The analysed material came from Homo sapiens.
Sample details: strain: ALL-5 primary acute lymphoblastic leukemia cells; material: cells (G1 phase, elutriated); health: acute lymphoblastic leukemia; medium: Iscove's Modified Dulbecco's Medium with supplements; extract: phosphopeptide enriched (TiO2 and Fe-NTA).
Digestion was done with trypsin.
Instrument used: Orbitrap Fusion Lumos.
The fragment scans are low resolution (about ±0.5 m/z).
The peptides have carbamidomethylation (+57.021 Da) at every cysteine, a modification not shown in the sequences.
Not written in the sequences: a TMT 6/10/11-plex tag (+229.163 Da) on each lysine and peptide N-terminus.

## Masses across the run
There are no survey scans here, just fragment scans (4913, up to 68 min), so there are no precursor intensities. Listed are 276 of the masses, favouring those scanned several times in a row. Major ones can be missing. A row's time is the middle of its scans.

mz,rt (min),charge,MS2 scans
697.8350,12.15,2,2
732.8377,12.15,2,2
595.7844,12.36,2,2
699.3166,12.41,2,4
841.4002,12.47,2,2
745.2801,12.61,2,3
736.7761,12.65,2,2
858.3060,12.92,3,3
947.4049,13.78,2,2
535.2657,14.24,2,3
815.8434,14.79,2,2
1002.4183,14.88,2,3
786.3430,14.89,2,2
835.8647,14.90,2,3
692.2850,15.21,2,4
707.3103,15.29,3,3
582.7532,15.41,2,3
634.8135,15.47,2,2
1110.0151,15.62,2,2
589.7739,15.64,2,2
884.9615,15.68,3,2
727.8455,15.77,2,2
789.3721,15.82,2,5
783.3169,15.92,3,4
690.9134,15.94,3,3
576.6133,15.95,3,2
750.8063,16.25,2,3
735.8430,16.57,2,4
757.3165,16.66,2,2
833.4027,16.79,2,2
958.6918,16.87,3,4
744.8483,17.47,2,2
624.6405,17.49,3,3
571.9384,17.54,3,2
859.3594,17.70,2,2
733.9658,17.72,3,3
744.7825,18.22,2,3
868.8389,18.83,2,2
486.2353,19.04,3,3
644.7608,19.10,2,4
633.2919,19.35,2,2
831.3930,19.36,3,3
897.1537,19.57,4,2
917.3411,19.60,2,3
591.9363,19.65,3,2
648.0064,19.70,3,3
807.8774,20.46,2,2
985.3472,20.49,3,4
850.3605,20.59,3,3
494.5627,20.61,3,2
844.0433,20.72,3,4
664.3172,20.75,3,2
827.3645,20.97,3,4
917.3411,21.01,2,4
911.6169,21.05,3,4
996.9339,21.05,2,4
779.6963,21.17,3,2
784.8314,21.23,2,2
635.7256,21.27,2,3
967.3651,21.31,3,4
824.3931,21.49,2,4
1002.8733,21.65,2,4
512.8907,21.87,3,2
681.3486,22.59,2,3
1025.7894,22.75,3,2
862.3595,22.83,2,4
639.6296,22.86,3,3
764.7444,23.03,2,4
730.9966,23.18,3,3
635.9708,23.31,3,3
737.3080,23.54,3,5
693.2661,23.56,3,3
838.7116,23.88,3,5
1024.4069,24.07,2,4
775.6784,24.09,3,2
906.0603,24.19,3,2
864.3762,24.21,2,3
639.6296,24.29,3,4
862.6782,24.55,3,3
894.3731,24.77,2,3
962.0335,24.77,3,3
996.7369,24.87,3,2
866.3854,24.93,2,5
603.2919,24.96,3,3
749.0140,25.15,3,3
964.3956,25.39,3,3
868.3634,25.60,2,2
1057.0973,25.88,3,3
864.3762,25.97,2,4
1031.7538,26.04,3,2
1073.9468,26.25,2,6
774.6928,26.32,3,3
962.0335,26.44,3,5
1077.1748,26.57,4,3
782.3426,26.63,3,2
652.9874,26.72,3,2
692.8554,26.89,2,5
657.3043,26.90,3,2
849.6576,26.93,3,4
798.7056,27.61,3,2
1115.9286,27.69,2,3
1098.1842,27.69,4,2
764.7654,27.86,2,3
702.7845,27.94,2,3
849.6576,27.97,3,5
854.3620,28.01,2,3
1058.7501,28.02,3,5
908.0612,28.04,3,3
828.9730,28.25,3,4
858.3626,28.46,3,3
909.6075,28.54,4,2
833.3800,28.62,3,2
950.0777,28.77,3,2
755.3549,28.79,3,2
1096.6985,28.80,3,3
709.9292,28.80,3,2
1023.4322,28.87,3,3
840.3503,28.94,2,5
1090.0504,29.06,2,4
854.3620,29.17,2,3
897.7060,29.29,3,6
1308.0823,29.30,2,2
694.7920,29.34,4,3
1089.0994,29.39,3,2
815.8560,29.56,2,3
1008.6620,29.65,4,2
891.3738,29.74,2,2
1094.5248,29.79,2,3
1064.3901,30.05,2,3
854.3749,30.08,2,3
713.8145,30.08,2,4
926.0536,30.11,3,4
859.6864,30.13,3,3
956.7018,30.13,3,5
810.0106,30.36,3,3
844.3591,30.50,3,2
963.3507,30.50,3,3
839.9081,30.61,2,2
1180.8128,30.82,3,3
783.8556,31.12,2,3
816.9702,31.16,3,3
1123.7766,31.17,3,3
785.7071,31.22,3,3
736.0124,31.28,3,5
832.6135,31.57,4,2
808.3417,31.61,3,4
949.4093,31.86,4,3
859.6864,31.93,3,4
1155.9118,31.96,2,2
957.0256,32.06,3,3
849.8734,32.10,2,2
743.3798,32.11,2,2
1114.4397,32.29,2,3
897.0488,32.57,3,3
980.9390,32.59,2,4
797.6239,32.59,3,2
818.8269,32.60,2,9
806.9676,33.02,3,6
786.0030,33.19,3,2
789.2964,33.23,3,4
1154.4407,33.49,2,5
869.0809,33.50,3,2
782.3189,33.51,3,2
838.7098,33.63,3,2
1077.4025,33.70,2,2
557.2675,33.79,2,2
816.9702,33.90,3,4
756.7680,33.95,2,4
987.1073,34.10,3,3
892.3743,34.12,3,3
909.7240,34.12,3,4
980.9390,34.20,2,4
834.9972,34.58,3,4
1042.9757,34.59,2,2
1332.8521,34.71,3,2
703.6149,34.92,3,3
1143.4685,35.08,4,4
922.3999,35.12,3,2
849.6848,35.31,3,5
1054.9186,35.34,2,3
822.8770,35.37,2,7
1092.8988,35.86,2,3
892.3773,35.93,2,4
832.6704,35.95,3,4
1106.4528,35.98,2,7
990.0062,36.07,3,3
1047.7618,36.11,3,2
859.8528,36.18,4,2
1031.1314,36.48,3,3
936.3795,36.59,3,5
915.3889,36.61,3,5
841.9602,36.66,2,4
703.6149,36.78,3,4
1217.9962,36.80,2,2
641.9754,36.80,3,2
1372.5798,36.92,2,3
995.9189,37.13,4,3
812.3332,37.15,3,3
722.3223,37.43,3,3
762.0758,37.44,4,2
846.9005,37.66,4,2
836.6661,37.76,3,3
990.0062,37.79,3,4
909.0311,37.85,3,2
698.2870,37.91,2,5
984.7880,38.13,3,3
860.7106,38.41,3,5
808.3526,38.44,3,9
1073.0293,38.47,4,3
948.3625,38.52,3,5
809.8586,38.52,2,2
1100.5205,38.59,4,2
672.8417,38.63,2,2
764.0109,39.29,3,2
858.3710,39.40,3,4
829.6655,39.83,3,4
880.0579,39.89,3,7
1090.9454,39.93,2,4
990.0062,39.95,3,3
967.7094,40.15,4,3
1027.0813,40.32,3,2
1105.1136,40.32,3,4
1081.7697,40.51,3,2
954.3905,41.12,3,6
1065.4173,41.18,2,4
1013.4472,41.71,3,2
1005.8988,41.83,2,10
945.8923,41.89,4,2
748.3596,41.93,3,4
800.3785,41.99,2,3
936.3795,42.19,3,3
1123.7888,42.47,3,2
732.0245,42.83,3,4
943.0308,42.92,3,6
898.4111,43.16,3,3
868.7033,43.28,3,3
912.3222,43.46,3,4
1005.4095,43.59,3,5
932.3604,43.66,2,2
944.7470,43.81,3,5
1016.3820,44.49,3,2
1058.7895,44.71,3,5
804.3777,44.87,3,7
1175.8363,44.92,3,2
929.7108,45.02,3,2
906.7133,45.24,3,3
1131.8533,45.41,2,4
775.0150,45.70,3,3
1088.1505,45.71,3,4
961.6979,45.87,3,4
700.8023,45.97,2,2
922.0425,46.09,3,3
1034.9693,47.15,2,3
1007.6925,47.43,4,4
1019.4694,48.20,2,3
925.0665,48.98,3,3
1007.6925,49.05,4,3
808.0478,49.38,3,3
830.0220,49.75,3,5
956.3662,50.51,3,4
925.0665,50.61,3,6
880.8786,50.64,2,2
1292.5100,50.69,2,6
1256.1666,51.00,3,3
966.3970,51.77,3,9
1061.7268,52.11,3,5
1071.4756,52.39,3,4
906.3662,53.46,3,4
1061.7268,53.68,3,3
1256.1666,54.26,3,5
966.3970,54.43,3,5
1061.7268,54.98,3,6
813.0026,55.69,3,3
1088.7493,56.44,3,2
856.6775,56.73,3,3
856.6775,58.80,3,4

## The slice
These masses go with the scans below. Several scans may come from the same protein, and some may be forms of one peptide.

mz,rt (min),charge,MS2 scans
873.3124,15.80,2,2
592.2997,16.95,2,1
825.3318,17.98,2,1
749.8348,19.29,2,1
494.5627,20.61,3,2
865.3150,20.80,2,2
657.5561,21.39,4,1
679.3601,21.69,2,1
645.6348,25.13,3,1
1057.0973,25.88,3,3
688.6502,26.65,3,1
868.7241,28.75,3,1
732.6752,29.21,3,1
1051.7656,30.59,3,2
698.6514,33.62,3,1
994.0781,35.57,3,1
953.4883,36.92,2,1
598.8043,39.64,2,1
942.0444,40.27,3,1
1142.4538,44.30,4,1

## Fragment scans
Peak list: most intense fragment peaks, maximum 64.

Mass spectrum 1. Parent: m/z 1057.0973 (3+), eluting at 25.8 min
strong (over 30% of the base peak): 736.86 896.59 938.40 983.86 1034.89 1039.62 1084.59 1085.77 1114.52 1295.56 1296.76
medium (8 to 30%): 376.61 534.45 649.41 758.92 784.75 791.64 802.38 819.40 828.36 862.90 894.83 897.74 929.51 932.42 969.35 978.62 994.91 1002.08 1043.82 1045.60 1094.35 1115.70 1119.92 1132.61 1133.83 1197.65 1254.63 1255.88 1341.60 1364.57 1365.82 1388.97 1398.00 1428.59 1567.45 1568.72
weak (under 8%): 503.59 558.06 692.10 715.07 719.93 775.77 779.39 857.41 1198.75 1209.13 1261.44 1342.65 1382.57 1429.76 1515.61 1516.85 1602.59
Fragment assignments:
534.45,y5
649.41,y6
896.59,y8
983.86,y9
1084.59,y10
1197.65,y11
1254.63,y12
1428.59,y14
715.07,y14^2
1515.61,y15
1602.59,y16
894.83,y18^2
1119.92,y22^2
503.59,b3
932.42,b6
1132.61,b8
1295.56,b9
1382.57,b10
692.10,b10^2
1043.82,b18^2
1094.35,b19^2
1261.44,b22^2
1398.00,b25^2
1114.52,b8-H2O
1364.57,b10-H2O
994.91,b18-H3PO4^2
1034.89,b18-H2O^2
1388.97,b25-H2O^2
1341.60,y13 or b11-H3PO4
897.74,y8 13C
1085.77,y10 13C
1115.70,b8-H2O 13C
1198.75,y11 13C
1429.76,y14 13C
Peptide: ASDS[+79.9663]M[+15.9949]DSLYSGQSSSSGITSCSDGTSNR, 55%; else AS[+79.9663]DSM[+15.9949]DSLYSGQSSSSGITSCSDGTSNR, 30%; else ASDSM[+15.9949]DS[+79.9663]LYSGQSSSSGITSCSDGTSNR, 10%

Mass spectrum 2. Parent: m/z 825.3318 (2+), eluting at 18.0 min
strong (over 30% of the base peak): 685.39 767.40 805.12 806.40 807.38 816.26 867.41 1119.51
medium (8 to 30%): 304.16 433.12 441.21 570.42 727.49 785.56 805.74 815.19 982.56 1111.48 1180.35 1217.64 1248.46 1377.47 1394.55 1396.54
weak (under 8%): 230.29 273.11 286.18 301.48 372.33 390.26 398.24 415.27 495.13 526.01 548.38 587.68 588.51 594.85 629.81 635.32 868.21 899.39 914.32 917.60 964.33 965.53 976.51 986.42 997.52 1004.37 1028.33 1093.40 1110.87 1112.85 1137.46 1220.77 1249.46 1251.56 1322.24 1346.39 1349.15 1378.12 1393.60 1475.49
Fragment assignments:
304.16,y2
433.12,y3
548.38,y4
635.32,y5
867.41,y7
982.56,y8
1111.48,y9
301.48,b1
372.33,b2
914.32,b6
1217.64,b9
1346.39,b10
1475.49,b11
286.18,y2-H2O
415.27,y3-H2O
964.33,y8-H2O
1093.40,y9-H2O
1180.35,y10-H3PO4
1251.56,y11-H3PO4
441.21,b3-H3PO4
570.42,b4-H3PO4
685.39,b5-H3PO4
917.60,b7-H3PO4
997.52,b7-H2O
1004.37,b8-H3PO4
1119.51,b9-H3PO4
1248.46,b10-H3PO4
1377.47,b11-H3PO4
273.11,a1
816.26,precursor-H2O^2
868.21,y7 13C
1249.46,b10-H3PO4 13C
Peptide: AAS[+79.9663]EDMTSDEER, 99%

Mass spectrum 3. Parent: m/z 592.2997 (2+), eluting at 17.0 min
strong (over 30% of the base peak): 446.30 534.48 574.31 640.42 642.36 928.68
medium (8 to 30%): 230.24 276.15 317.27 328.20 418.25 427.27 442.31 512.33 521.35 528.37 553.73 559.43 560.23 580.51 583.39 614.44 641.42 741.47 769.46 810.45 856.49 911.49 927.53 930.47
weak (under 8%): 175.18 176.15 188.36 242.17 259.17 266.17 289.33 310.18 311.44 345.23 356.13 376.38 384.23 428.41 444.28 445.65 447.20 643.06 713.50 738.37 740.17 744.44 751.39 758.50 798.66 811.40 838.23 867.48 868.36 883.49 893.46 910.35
Fragment assignments:
175.18,y1
276.15,y2
738.37,y6
867.48,y7
317.27,b1
446.30,b2
642.36,b4
741.47,b5
345.23,y3-H3PO4
444.28,y4-H3PO4
640.42,y6-H3PO4
769.46,y7-H3PO4
810.45,b6-H3PO4
911.49,b7-H3PO4
289.33,a1
418.25,a2
713.50,a5
583.39,precursor-H2O^2
447.20,b2 13C
811.40,b6-H3PO4 13C
868.36,y7 13C
Peptide: SEPVVS[+79.9663]TR, 85%; else SEPVVST[+79.9663]R, 15%

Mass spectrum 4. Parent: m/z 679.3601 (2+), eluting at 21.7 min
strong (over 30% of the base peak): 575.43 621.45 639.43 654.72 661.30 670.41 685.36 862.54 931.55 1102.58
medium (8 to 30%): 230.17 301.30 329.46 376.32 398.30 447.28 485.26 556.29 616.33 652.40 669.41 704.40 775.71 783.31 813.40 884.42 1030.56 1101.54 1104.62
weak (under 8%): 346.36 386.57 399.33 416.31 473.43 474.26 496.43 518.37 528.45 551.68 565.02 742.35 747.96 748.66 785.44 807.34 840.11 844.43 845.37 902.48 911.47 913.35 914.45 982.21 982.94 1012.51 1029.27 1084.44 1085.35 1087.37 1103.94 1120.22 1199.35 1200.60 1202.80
Fragment assignments:
376.32,y1
447.28,y2
518.37,y3
575.43,y4
704.40,y5
775.71,y6
862.54,y7
329.46,b1
496.43,b2
783.31,b5
911.47,b7
844.43,y7-H2O
845.37,y7-NH3
931.55,y8-H3PO4
398.30,b2-H3PO4
485.26,b3-H3PO4
556.29,b4-H3PO4
685.36,b5-H3PO4
742.35,b6-H3PO4
813.40,b7-H3PO4
884.42,b8-H3PO4
301.30,a1
670.41,precursor-H2O^2
399.33,b2-H3PO4 13C
Peptide: VS[+79.9663]SAEGAAK, 90%; else VSS[+79.9663]AEGAAK, 10%

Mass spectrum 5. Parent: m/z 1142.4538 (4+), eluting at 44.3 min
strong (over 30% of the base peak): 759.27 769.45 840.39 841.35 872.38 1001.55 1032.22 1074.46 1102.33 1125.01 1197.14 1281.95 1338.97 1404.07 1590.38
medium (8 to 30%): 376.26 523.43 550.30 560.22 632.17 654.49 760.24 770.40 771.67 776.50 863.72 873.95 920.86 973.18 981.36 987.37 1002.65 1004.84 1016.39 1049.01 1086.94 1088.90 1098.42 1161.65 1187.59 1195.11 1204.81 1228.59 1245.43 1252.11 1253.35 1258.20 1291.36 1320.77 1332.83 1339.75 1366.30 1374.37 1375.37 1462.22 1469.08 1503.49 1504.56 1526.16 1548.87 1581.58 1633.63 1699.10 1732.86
Fragment assignments:
376.26,y1
523.43,y2
654.49,y3
769.45,y4
840.39,y5
987.37,y6
1074.46,y7
1281.95,y19^2
1338.97,y20^2
560.22,b3
759.27,b5
872.38,b6
1001.55,b7
1245.43,b9
1503.49,b11
1088.90,b17^2
1098.42,b8-H2O
1228.59,b9-NH3
1252.11,b20-H3PO4^2
1590.38,b25-H3PO4^2
1633.63,b26-H3PO4^2
1187.59,b19-H3PO4^2 or y17-H2O^2
770.40,y4 13C
841.35,y5 13C
1002.65,b7 13C
1504.56,b11 13C
Peptide: NSEAQLEDEEEEEEDGLS[+79.9663]EECEEEESESFADMM[+15.9949]K, 75%; else NSEAQLEDEEEEEEDGLSEECEEEES[+79.9663]ESFADMM[+15.9949]K, 20%

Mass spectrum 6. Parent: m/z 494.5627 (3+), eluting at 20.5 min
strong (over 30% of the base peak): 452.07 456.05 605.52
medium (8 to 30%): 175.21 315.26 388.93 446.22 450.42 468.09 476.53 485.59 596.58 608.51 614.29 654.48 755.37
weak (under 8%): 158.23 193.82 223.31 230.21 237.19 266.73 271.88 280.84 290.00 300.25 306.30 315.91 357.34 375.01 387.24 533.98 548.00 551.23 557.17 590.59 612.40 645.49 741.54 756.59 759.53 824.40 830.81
Fragment assignments:
175.21,y1
290.00,y2
551.23,y4
608.51,y5
755.37,y6
280.84,b3^2
596.58,b8^2
654.48,b9^2
824.40,y7-H3PO4
315.26,b4-H3PO4^2
388.93,b5-H3PO4^2
548.00,b8-H3PO4^2
605.52,b9-H3PO4^2
456.05,y8-H3PO4^2 or b2-NH3
Peptide: RSSS[+79.9663]FGNFDR, 70%; else RSS[+79.9663]SFGNFDR, 25%; else RS[+79.9663]SSFGNFDR, 5%

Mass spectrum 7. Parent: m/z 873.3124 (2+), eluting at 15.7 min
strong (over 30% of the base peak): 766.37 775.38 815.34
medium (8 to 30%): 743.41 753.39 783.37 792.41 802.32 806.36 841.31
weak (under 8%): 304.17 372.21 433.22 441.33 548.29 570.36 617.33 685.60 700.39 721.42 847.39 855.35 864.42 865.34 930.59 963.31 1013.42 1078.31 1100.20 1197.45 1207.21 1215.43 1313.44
Compared with scan 2, this peptide measures about 95.96 Da heavier. The peaks in common include that scan's b2, y2, y3 and y4. Moved by the same mass: scan 2's b9 to 1313.44, y7 to 963.31, y8 to 1078.31.
Fragment assignments:
304.17,y2
433.22,y3
548.29,y4
963.31,y7
1078.31,y8
372.21,b2
783.37,b5
1313.44,b9
617.33,y5-H3PO4
865.34,y7-H3PO4
441.33,b3-H3PO4
570.36,b4-H3PO4
1013.42,b7-H2O
1215.43,b9-H3PO4
864.42,precursor-H2O^2
Peptide: AAS[+79.9663]EDM[+15.9949]TS[+79.9663]DEER, 60%; else AAS[+79.9663]EDM[+15.9949]T[+79.9663]SDEER, 25%

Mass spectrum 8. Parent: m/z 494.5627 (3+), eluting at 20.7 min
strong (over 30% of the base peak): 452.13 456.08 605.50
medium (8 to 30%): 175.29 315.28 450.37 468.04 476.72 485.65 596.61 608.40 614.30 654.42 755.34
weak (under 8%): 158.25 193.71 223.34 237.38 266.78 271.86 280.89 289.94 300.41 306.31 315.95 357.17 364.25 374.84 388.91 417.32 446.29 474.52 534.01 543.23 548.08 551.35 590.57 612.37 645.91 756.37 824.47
Fragment assignments:
175.29,y1
551.35,y4
608.40,y5
755.34,y6
596.61,b8^2
654.42,b9^2
824.47,y7-H3PO4
315.28,b4-H3PO4^2
388.91,b5-H3PO4^2
417.32,b6-H3PO4^2
474.52,b7-H3PO4^2
548.08,b8-H3PO4^2
605.50,b9-H3PO4^2
756.37,y6 13C
Peptide: RSSS[+79.9663]FGNFDR, 70%; else RSS[+79.9663]SFGNFDR, 20%; else RS[+79.9663]SSFGNFDR, 10%

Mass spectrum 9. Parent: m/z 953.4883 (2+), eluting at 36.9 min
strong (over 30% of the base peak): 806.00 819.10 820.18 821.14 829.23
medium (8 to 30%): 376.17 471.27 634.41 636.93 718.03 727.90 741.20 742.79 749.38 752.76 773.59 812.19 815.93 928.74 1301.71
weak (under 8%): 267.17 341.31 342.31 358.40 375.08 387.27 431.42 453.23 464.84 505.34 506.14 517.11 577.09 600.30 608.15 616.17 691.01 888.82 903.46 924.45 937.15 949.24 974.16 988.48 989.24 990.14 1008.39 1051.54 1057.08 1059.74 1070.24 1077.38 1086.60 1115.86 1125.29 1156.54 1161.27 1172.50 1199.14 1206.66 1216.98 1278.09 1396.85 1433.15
Fragment assignments: no ion series assigned
Peptide: not identified

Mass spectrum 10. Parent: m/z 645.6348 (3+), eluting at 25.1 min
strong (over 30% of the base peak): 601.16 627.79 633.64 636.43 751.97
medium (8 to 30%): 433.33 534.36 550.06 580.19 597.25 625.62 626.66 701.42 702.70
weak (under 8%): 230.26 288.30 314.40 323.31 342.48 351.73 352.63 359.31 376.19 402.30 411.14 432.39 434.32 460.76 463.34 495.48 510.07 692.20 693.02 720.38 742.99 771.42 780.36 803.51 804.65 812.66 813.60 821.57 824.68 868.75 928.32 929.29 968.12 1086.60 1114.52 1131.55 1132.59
Fragment assignments:
376.19,y1
433.33,y2
534.36,y3
720.38,y5
625.62,y9^2
928.32,b6
1114.52,b7
636.43,b9^2
751.97,b11^2
803.51,y6-H2O
402.30,y6-H2O^2
495.48,y7-H2O^2
580.19,b3-H2O
627.79,b9-H2O^2
692.20,b10-H2O^2
702.70,b11-H3PO4^2
742.99,b11-H2O^2
701.42,b10^2 or b5-H3PO4
434.32,y2 13C
804.65,y6-H2O 13C
929.29,b6 13C
Peptide: NS[+79.9663]SSNEWTGETGK, 40%; else NSSS[+79.9663]NEWTGETGK, 30%; else NSS[+79.9663]SNEWTGETGK, 30%

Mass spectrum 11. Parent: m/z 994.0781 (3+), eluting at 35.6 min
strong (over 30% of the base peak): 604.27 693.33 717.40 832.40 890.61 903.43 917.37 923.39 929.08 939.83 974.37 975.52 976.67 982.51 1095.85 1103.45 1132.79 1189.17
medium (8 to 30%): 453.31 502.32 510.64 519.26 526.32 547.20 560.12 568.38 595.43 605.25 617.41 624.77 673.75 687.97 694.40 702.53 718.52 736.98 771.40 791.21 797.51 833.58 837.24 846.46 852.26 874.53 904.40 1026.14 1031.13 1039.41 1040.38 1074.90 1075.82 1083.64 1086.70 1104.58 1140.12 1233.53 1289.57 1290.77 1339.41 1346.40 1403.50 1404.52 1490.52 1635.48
Fragment assignments:
547.20,y4
604.27,y5
717.40,y6
832.40,y7
903.43,y8
974.37,y9
1103.45,y10
1289.57,y11
874.53,y16^2
1095.85,y20^2
791.21,b4
502.32,b6^2
1233.53,b8
617.41,b8^2
1346.40,b9
673.75,b9^2
1403.50,b10
846.46,b13^2
939.83,b14^2
1039.41,b16^2
1074.90,b17^2
1132.79,b18^2
1189.17,b19^2
1339.41,b22^2
526.32,b3-H3PO4
693.33,b4-H3PO4
453.31,b6-H3PO4^2
510.64,b7-H3PO4^2
568.38,b8-H3PO4^2
624.77,b9-H3PO4^2
797.51,b13-H3PO4^2
890.61,b14-H3PO4^2
1026.14,b17-H3PO4^2
1083.64,b18-H3PO4^2
1140.12,b19-H3PO4^2
702.53,y12^2 or b10^2
736.98,y13-H2O^2 or b11-H2O^2
1490.52,b11 or y13
605.25,y5 13C
694.40,b4-H3PO4 13C
718.52,y6 13C
833.58,y7 13C
904.40,y8 13C
975.52,y9 13C
1104.58,y10 13C
1404.52,b10 13C
Peptide: RS[+79.9663]AS[+79.9663]PDDDLGSSNWEAADLGNEER, 99%

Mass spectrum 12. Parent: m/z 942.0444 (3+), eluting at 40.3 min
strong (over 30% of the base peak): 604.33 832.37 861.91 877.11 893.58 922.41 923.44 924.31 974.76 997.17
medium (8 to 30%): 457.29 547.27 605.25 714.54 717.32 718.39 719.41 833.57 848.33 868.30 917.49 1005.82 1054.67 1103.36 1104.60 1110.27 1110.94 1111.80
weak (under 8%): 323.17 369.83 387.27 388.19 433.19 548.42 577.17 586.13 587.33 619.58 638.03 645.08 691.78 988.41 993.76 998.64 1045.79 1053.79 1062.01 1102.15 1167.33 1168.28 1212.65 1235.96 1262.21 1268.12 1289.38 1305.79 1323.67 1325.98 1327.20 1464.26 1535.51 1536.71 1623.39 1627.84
Against scan 11, the neutral mass is about 156.10 Da lighter. Shared peaks include that scan's y4, y5, y6, y7, y9, y10 and y11. Shifted by that mass, divided by the ion's charge: that scan's b18^2 to 1054.67 (b17^2 here), b19^2 to 1110.94 (b18^2 here).
Fragment assignments:
433.19,y3
547.27,y4
604.33,y5
717.32,y6
832.37,y7
974.76,y9
1103.36,y10
1289.38,y11
388.19,b2
1110.27,b8
1167.33,b9
1535.51,b12
1054.67,b17^2
1110.94,b18^2
586.13,y5-H2O
457.29,b3-H3PO4
1323.67,b11-H3PO4
877.11,b14-H3PO4^2
1005.82,b17-H3PO4^2
1062.01,b18-H3PO4^2
997.17,b16^2 or b7
605.25,y5 13C
718.39,y6 13C
833.57,y7 13C
1168.28,b9 13C
Peptide: SAS[+79.9663]PDDDLGS[+79.9663]SNWEAADLGNEER, 55%; else SAS[+79.9663]PDDDLGSS[+79.9663]NWEAADLGNEER, 35%

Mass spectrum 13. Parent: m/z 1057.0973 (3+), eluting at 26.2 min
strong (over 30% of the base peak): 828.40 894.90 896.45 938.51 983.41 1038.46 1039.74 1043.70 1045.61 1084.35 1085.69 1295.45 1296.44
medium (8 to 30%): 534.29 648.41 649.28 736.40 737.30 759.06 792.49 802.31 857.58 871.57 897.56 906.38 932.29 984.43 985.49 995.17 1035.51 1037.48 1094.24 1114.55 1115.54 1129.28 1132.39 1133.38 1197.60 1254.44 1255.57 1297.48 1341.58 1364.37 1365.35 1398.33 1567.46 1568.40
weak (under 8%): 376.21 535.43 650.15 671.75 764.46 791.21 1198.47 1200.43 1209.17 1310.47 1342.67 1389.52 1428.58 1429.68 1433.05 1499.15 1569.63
Fragment assignments:
376.21,y3
534.29,y5
649.28,y6
736.40,y7
896.45,y8
983.41,y9
1084.35,y10
1254.44,y12
1341.58,y13
1428.58,y14
802.31,y16^2
932.29,b6
1132.39,b8
1295.45,b9
648.41,b9^2
1567.46,b12
871.57,b14^2
1043.70,b18^2
1094.24,b19^2
1114.55,b8-H2O
1197.60,y11 or b9-H3PO4
535.43,y5 13C
650.15,y6 13C
737.30,y7 13C
897.56,y8 13C
984.43,y9 13C
1115.54,b8-H2O 13C
1133.38,b8 13C
1255.57,y12 13C
1429.68,y14 13C
Peptide: ASDS[+79.9663]M[+15.9949]DSLYSGQSSSSGITSCSDGTSNR, 40%; else AS[+79.9663]DSM[+15.9949]DSLYSGQSSSSGITSCSDGTSNR, 35%; else ASDSM[+15.9949]DS[+79.9663]LYSGQSSSSGITSCSDGTSNR, 20%

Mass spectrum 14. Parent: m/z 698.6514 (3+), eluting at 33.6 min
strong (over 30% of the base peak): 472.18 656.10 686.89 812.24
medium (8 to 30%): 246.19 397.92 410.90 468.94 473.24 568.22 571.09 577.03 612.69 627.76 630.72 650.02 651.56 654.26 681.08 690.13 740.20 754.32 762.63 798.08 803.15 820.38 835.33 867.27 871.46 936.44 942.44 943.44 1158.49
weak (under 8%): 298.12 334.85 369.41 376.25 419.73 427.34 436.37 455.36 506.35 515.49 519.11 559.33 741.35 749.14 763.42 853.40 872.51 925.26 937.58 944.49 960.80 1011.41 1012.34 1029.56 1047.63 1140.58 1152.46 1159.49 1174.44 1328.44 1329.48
Fragment assignments:
246.19,y2
472.18,y4
334.85,y6^2
835.33,y7
936.44,y8
468.94,y8^2
1152.46,y10
577.03,y10^2
612.69,y11^2
871.46,b5
942.44,b6
1029.56,b7
1158.49,b8
630.72,b9^2
812.24,b12^2
369.41,y7-H3PO4^2
419.73,y8-H3PO4^2
853.40,b5-H2O
1011.41,b7-H2O
1140.58,b8-H2O
568.22,y10-NH3^2 or y10-H2O^2
872.51,b5 13C
937.58,y8 13C
943.44,b6 13C
1012.34,b7-H2O 13C
1159.49,b8 13C
Peptide: Y[+79.9663]SPTLASETS[+79.9663]PVPEAR, 90%; else YS[+79.9663]PTLASETS[+79.9663]PVPEAR, 5%

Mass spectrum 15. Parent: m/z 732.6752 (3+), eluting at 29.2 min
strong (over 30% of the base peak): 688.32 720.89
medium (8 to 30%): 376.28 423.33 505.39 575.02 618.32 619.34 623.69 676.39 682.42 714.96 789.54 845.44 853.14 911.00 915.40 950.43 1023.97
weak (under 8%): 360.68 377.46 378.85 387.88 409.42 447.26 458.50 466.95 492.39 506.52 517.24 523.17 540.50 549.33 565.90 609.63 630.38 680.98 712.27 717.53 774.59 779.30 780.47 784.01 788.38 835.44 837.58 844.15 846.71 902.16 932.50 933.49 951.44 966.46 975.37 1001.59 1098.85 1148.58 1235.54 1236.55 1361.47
Fragment assignments:
376.28,y1
505.39,y2
619.34,y3
835.44,y5
950.43,y6
549.33,y7^2
676.39,y9^2
712.27,y10^2
517.24,b3
630.38,b4
717.53,b5
845.44,b7
423.33,b7^2
789.54,b13^2
911.00,b15^2
1001.59,b9-H3PO4
1148.58,b10-H3PO4
575.02,b10-H3PO4^2
780.47,b13-H2O^2
623.69,b10^2 or y8-H2O^2
377.46,y1 13C
506.52,y2 13C
951.44,y6 13C
Peptide: GTELSGASS[+79.9663]FDDTNEK, 80%; else GTELSGAS[+79.9663]SFDDTNEK, 15%

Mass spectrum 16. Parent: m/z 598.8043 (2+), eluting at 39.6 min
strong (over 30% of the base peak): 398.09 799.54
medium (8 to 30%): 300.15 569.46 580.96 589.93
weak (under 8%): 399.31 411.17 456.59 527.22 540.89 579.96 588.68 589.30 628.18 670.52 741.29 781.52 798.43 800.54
Fragment assignments:
398.09,y3
527.22,y4
628.18,y5
741.29,y6
569.46,b3
670.52,b4
799.54,b5
300.15,y3-H3PO4
781.52,b5-H2O
589.93,precursor-H2O^2
800.54,b5 13C
Peptide: IIITEPS[+79.9663]D, 99%

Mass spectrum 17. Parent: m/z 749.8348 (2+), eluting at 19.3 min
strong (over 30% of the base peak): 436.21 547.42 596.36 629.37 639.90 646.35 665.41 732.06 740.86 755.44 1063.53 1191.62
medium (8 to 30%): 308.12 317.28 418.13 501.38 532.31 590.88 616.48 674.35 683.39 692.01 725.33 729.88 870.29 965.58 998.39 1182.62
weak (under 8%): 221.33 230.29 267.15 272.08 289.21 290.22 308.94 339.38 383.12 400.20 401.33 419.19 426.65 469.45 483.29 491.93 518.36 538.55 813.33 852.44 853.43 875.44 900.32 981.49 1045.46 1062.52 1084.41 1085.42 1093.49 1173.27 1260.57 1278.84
Fragment assignments:
308.12,y3
436.21,y4
646.35,y6
813.33,y7
870.29,y8
998.39,y9
1182.62,y11
317.28,b1
501.38,b3
629.37,b4
853.43,b6
1063.53,b8
1191.62,b9
290.22,y3-H2O
418.13,y4-H2O
532.31,y5-NH3
900.32,y9-H3PO4
1084.41,y11-H3PO4
483.29,b3-H2O
755.44,b6-H3PO4
852.44,b7-H3PO4
965.58,b8-H3PO4
1045.46,b8-H2O
1093.49,b9-H3PO4
1260.57,b10-H2O
289.21,a1
740.86,precursor-H2O^2
Peptide: SPSQGS[+79.9663]PIQSSD, 99%

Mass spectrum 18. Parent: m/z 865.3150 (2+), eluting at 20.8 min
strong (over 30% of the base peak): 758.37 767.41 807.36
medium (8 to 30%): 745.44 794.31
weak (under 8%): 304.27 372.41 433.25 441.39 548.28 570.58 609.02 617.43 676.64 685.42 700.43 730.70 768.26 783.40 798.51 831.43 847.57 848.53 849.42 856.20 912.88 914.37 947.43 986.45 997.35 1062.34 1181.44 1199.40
Against scan 2, this peptide measures about 79.97 Da heavier. The peaks in common include that scan's b6, y2, y3 and y4. Shifted by that mass: scan 2's y7 to 947.43, y8 to 1062.34.
Fragment assignments:
304.27,y2
433.25,y3
548.28,y4
947.43,y7
1062.34,y8
783.40,b5
914.37,b6
617.43,y5-H3PO4
849.42,y7-H3PO4
441.39,b3-H3PO4
685.42,b5-H3PO4
1199.40,b9-H3PO4
Peptide: AAS[+79.9663]EDMTS[+79.9663]DEER, 65%; else AAS[+79.9663]EDMT[+79.9663]SDEER, 25%

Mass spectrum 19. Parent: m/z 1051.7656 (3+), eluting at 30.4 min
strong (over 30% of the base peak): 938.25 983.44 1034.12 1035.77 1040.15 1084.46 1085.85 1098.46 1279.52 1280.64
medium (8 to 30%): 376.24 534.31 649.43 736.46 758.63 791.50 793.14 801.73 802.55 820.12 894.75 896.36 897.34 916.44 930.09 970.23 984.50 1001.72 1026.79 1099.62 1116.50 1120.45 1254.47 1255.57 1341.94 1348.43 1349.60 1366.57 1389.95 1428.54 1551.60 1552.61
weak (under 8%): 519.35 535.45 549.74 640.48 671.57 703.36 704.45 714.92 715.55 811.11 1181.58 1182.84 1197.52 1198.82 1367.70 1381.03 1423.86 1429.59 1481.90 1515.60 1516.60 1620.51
Fragment assignments:
376.24,y3
534.31,y5
649.43,y6
736.46,y7
896.36,y8
983.44,y9
1084.46,y10
1197.52,y11
1254.47,y12
671.57,y13^2
1428.54,y14
714.92,y14^2
1515.60,y15
758.63,y15^2
801.73,y16^2
894.75,y18^2
938.25,y19^2
916.44,b6
1116.50,b8
1279.52,b9
640.48,b9^2
1366.57,b10
1551.60,b12
1035.77,b18^2
1085.85,b19^2
1389.95,b25^2
703.36,b5-H3PO4
1098.46,b8-H2O
1181.58,b9-H3PO4
930.09,b17-H3PO4^2
1120.45,b20-H2O^2
535.45,y5 13C
704.45,b5-H3PO4 13C
897.34,y8 13C
984.50,y9 13C
1099.62,b8-H2O 13C
1255.57,y12 13C
1280.64,b9 13C
1367.70,b10 13C
1429.59,y14 13C
1516.60,y15 13C
1552.61,b12 13C
Peptide: ASDS[+79.9663]MDSLYSGQSSSSGITSCSDGTSNR, 45%; else AS[+79.9663]DSMDSLYSGQSSSSGITSCSDGTSNR, 40%; else ASDSMDS[+79.9663]LYSGQSSSSGITSCSDGTSNR, 10%

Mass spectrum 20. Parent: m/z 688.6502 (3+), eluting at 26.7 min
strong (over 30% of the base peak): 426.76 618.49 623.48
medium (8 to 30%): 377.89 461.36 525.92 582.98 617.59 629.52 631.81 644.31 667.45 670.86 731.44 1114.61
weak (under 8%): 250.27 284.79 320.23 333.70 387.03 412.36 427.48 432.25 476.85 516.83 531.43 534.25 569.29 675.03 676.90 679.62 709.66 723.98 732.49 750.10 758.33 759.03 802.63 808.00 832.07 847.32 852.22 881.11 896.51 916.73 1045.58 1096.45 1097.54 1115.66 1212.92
Fragment assignments:
432.25,y3
531.43,y4
618.49,y5
731.44,y6
802.63,y7
916.73,y8
1045.58,y9
426.76,b5^2
631.81,b8^2
667.45,b9^2
723.98,b10^2
1114.61,y10-H3PO4
284.79,b3-H3PO4^2
320.23,b4-H3PO4^2
377.89,b5-H3PO4^2
461.36,b6-H3PO4^2
525.92,b7-H3PO4^2
582.98,b8-H3PO4^2
675.03,b10-H3PO4^2
808.00,b12-H2O^2
832.07,b13-H3PO4^2
896.51,b14-H3PO4^2
732.49,y6 13C
1115.66,y10-H3PO4 13C
Peptide: LRS[+79.9663]ADS[+79.9663]ENALSVQER, 99%

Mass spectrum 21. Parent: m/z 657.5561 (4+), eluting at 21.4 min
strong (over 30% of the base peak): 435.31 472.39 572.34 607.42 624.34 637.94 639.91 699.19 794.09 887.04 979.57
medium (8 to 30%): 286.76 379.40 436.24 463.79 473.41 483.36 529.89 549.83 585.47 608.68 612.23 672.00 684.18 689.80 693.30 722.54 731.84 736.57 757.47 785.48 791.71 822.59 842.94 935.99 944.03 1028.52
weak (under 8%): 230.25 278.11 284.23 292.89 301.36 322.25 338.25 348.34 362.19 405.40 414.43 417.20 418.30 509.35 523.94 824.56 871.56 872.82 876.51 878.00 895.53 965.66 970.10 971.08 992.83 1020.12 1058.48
Fragment assignments:
338.25,y2
435.31,y3
572.34,y4
286.76,y4^2
322.25,y5^2
757.47,y6
379.40,y6^2
472.39,y8^2
529.89,y9^2
301.36,b1
414.43,b2
785.48,b9^2
842.94,b10^2
871.56,b11^2
935.99,b12^2
1028.52,b14^2
417.20,y3-H2O
585.47,y10-H2O^2
483.36,b3-H3PO4
549.83,b6-H3PO4^2
607.42,b7-H3PO4^2
672.00,b8-H3PO4^2
736.57,b9-H3PO4^2
794.09,b10-H3PO4^2
822.59,b11-H3PO4^2
887.04,b12-H3PO4^2
944.03,b13-H3PO4^2
979.57,b14-H3PO4^2
699.19,b15-H3PO4^3
731.84,b15^3 or b16-H3PO4^3
436.24,y3 13C
Peptide: ALS[+79.9663]EEKDEEDGENAHPYR, 99%

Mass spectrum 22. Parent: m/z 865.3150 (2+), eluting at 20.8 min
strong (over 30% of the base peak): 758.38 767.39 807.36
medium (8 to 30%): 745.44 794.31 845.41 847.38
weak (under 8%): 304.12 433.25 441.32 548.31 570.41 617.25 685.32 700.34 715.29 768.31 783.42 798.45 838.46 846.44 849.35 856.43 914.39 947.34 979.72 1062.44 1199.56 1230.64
Against scan 2, the neutral mass is about 79.97 Da heavier. Recurring here: that scan's b6, y2, y3 and y4. Moved by the same mass: scan 2's y5 to 715.29, y7 to 947.34, y8 to 1062.44.
Fragment assignments:
304.12,y2
433.25,y3
548.31,y4
715.29,y5
947.34,y7
1062.44,y8
783.42,b5
914.39,b6
617.25,y5-H3PO4
798.45,y6-H2O
849.35,y7-H3PO4
441.32,b3-H3PO4
570.41,b4-H3PO4
685.32,b5-H3PO4
1199.56,b9-H3PO4
856.43,precursor-H2O^2
Peptide: AAS[+79.9663]EDMTS[+79.9663]DEER, 85%; else AAS[+79.9663]EDMT[+79.9663]SDEER, 5%

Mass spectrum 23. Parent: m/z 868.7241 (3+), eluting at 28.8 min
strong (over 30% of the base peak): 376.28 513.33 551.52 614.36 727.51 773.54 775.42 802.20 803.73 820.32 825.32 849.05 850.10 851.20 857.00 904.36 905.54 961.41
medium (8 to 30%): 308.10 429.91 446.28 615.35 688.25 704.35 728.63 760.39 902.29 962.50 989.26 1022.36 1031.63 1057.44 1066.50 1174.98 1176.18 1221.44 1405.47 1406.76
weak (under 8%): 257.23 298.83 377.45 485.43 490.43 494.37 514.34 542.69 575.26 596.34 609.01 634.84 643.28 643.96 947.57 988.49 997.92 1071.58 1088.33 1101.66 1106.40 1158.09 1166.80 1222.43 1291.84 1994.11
Fragment assignments:
376.28,y1
513.33,y2
257.23,y2^2
614.36,y3
308.10,y3^2
727.51,y4
429.91,y5^2
494.37,y6^2
1101.66,y7
551.52,y7^2
609.01,y8^2
851.20,y12^2
446.28,b2
575.26,b3
704.35,b4
775.42,b5
904.36,b6
961.41,b7
1221.44,b9
596.34,y3-H2O
643.28,y9-H3PO4^2
802.20,y12-H3PO4^2
902.29,y14-H3PO4^2
760.39,b12-H3PO4^2
825.32,b13-H3PO4^2
997.92,b16-H3PO4^2
773.54,y11-H3PO4^2 or y10^2
377.45,y1 13C
514.34,y2 13C
615.35,y3 13C
728.63,y4 13C
905.54,b6 13C
962.50,b7 13C
1222.43,b9 13C
Peptide: TDEEAEGPYS[+79.9663]DNEMLTHK, 99%

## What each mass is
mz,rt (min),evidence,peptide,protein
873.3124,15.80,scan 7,AAS[+79.9663]EDM[+15.9949]TS[+79.9663]DEER (site uncertain),CIC
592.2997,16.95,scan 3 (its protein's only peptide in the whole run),SEPVVS[+79.9663]TR (site uncertain),FAM114A2 (rests on one peptide)
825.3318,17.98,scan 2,AAS[+79.9663]EDMTSDEER,CIC
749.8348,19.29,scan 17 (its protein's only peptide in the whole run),SPSQGS[+79.9663]PIQSSD,TBRG1 (rests on one peptide)
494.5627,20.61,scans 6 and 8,RSSS[+79.9663]FGNFDR (site uncertain),SAMSN1
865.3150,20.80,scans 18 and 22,AAS[+79.9663]EDMTS[+79.9663]DEER (site uncertain),CIC
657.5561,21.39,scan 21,ALS[+79.9663]EEKDEEDGENAHPYR,SAMSN1
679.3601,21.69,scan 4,VS[+79.9663]SAEGAAK (site uncertain),HMGN1
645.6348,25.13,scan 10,NS[+79.9663]SSNEWTGETGK (site uncertain),TIAM2
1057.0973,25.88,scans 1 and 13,ASDS[+79.9663]M[+15.9949]DSLYSGQSSSSGITSCSDGTSNR (site uncertain),SAMSN1
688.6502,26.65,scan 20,LRS[+79.9663]ADS[+79.9663]ENALSVQER,MAP3K3
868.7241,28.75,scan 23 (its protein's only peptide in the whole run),TDEEAEGPYS[+79.9663]DNEMLTHK,REEP3 (rests on one peptide)
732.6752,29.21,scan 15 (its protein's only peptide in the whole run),GTELSGASS[+79.9663]FDDTNEK (site uncertain),ZBED4 (rests on one peptide)
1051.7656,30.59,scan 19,ASDS[+79.9663]MDSLYSGQSSSSGITSCSDGTSNR (site uncertain),SAMSN1
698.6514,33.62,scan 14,Y[+79.9663]SPTLASETS[+79.9663]PVPEAR (site uncertain),TIAM2
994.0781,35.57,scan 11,RS[+79.9663]AS[+79.9663]PDDDLGSSNWEAADLGNEER,SMAP
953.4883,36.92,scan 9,unlabelled,-
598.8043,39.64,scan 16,IIITEPS[+79.9663]D,SAMSN1
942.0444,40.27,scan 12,SAS[+79.9663]PDDDLGS[+79.9663]SNWEAADLGNEER (site uncertain),SMAP
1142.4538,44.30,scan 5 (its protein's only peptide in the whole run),NSEAQLEDEEEEEEDGLS[+79.9663]EECEEEESESFADMM[+15.9949]K (site uncertain),PUS7 (rests on one peptide)

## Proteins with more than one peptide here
- Scans 1, 6, 8, 13, 16, 19 and 21: 4 peptides of SAM domain-containing protein SAMSN-1 (SAMSN1, Q9NSI8). These scans cover residues 20-29, 88-105, 122-149 and 366-373 of its 373 residues.
- Scans 10 and 14: 2 peptides of Rho guanine nucleotide exchange factor TIAM2 (TIAM2, Q8IVF5). These scans cover residues 200-215 and 1500-1512 of its 1701 residues.
- Scans 11 and 12: 2 peptides of Small acidic protein (SMAP, O00193). These scans cover residues 14-37 of its 183 residues.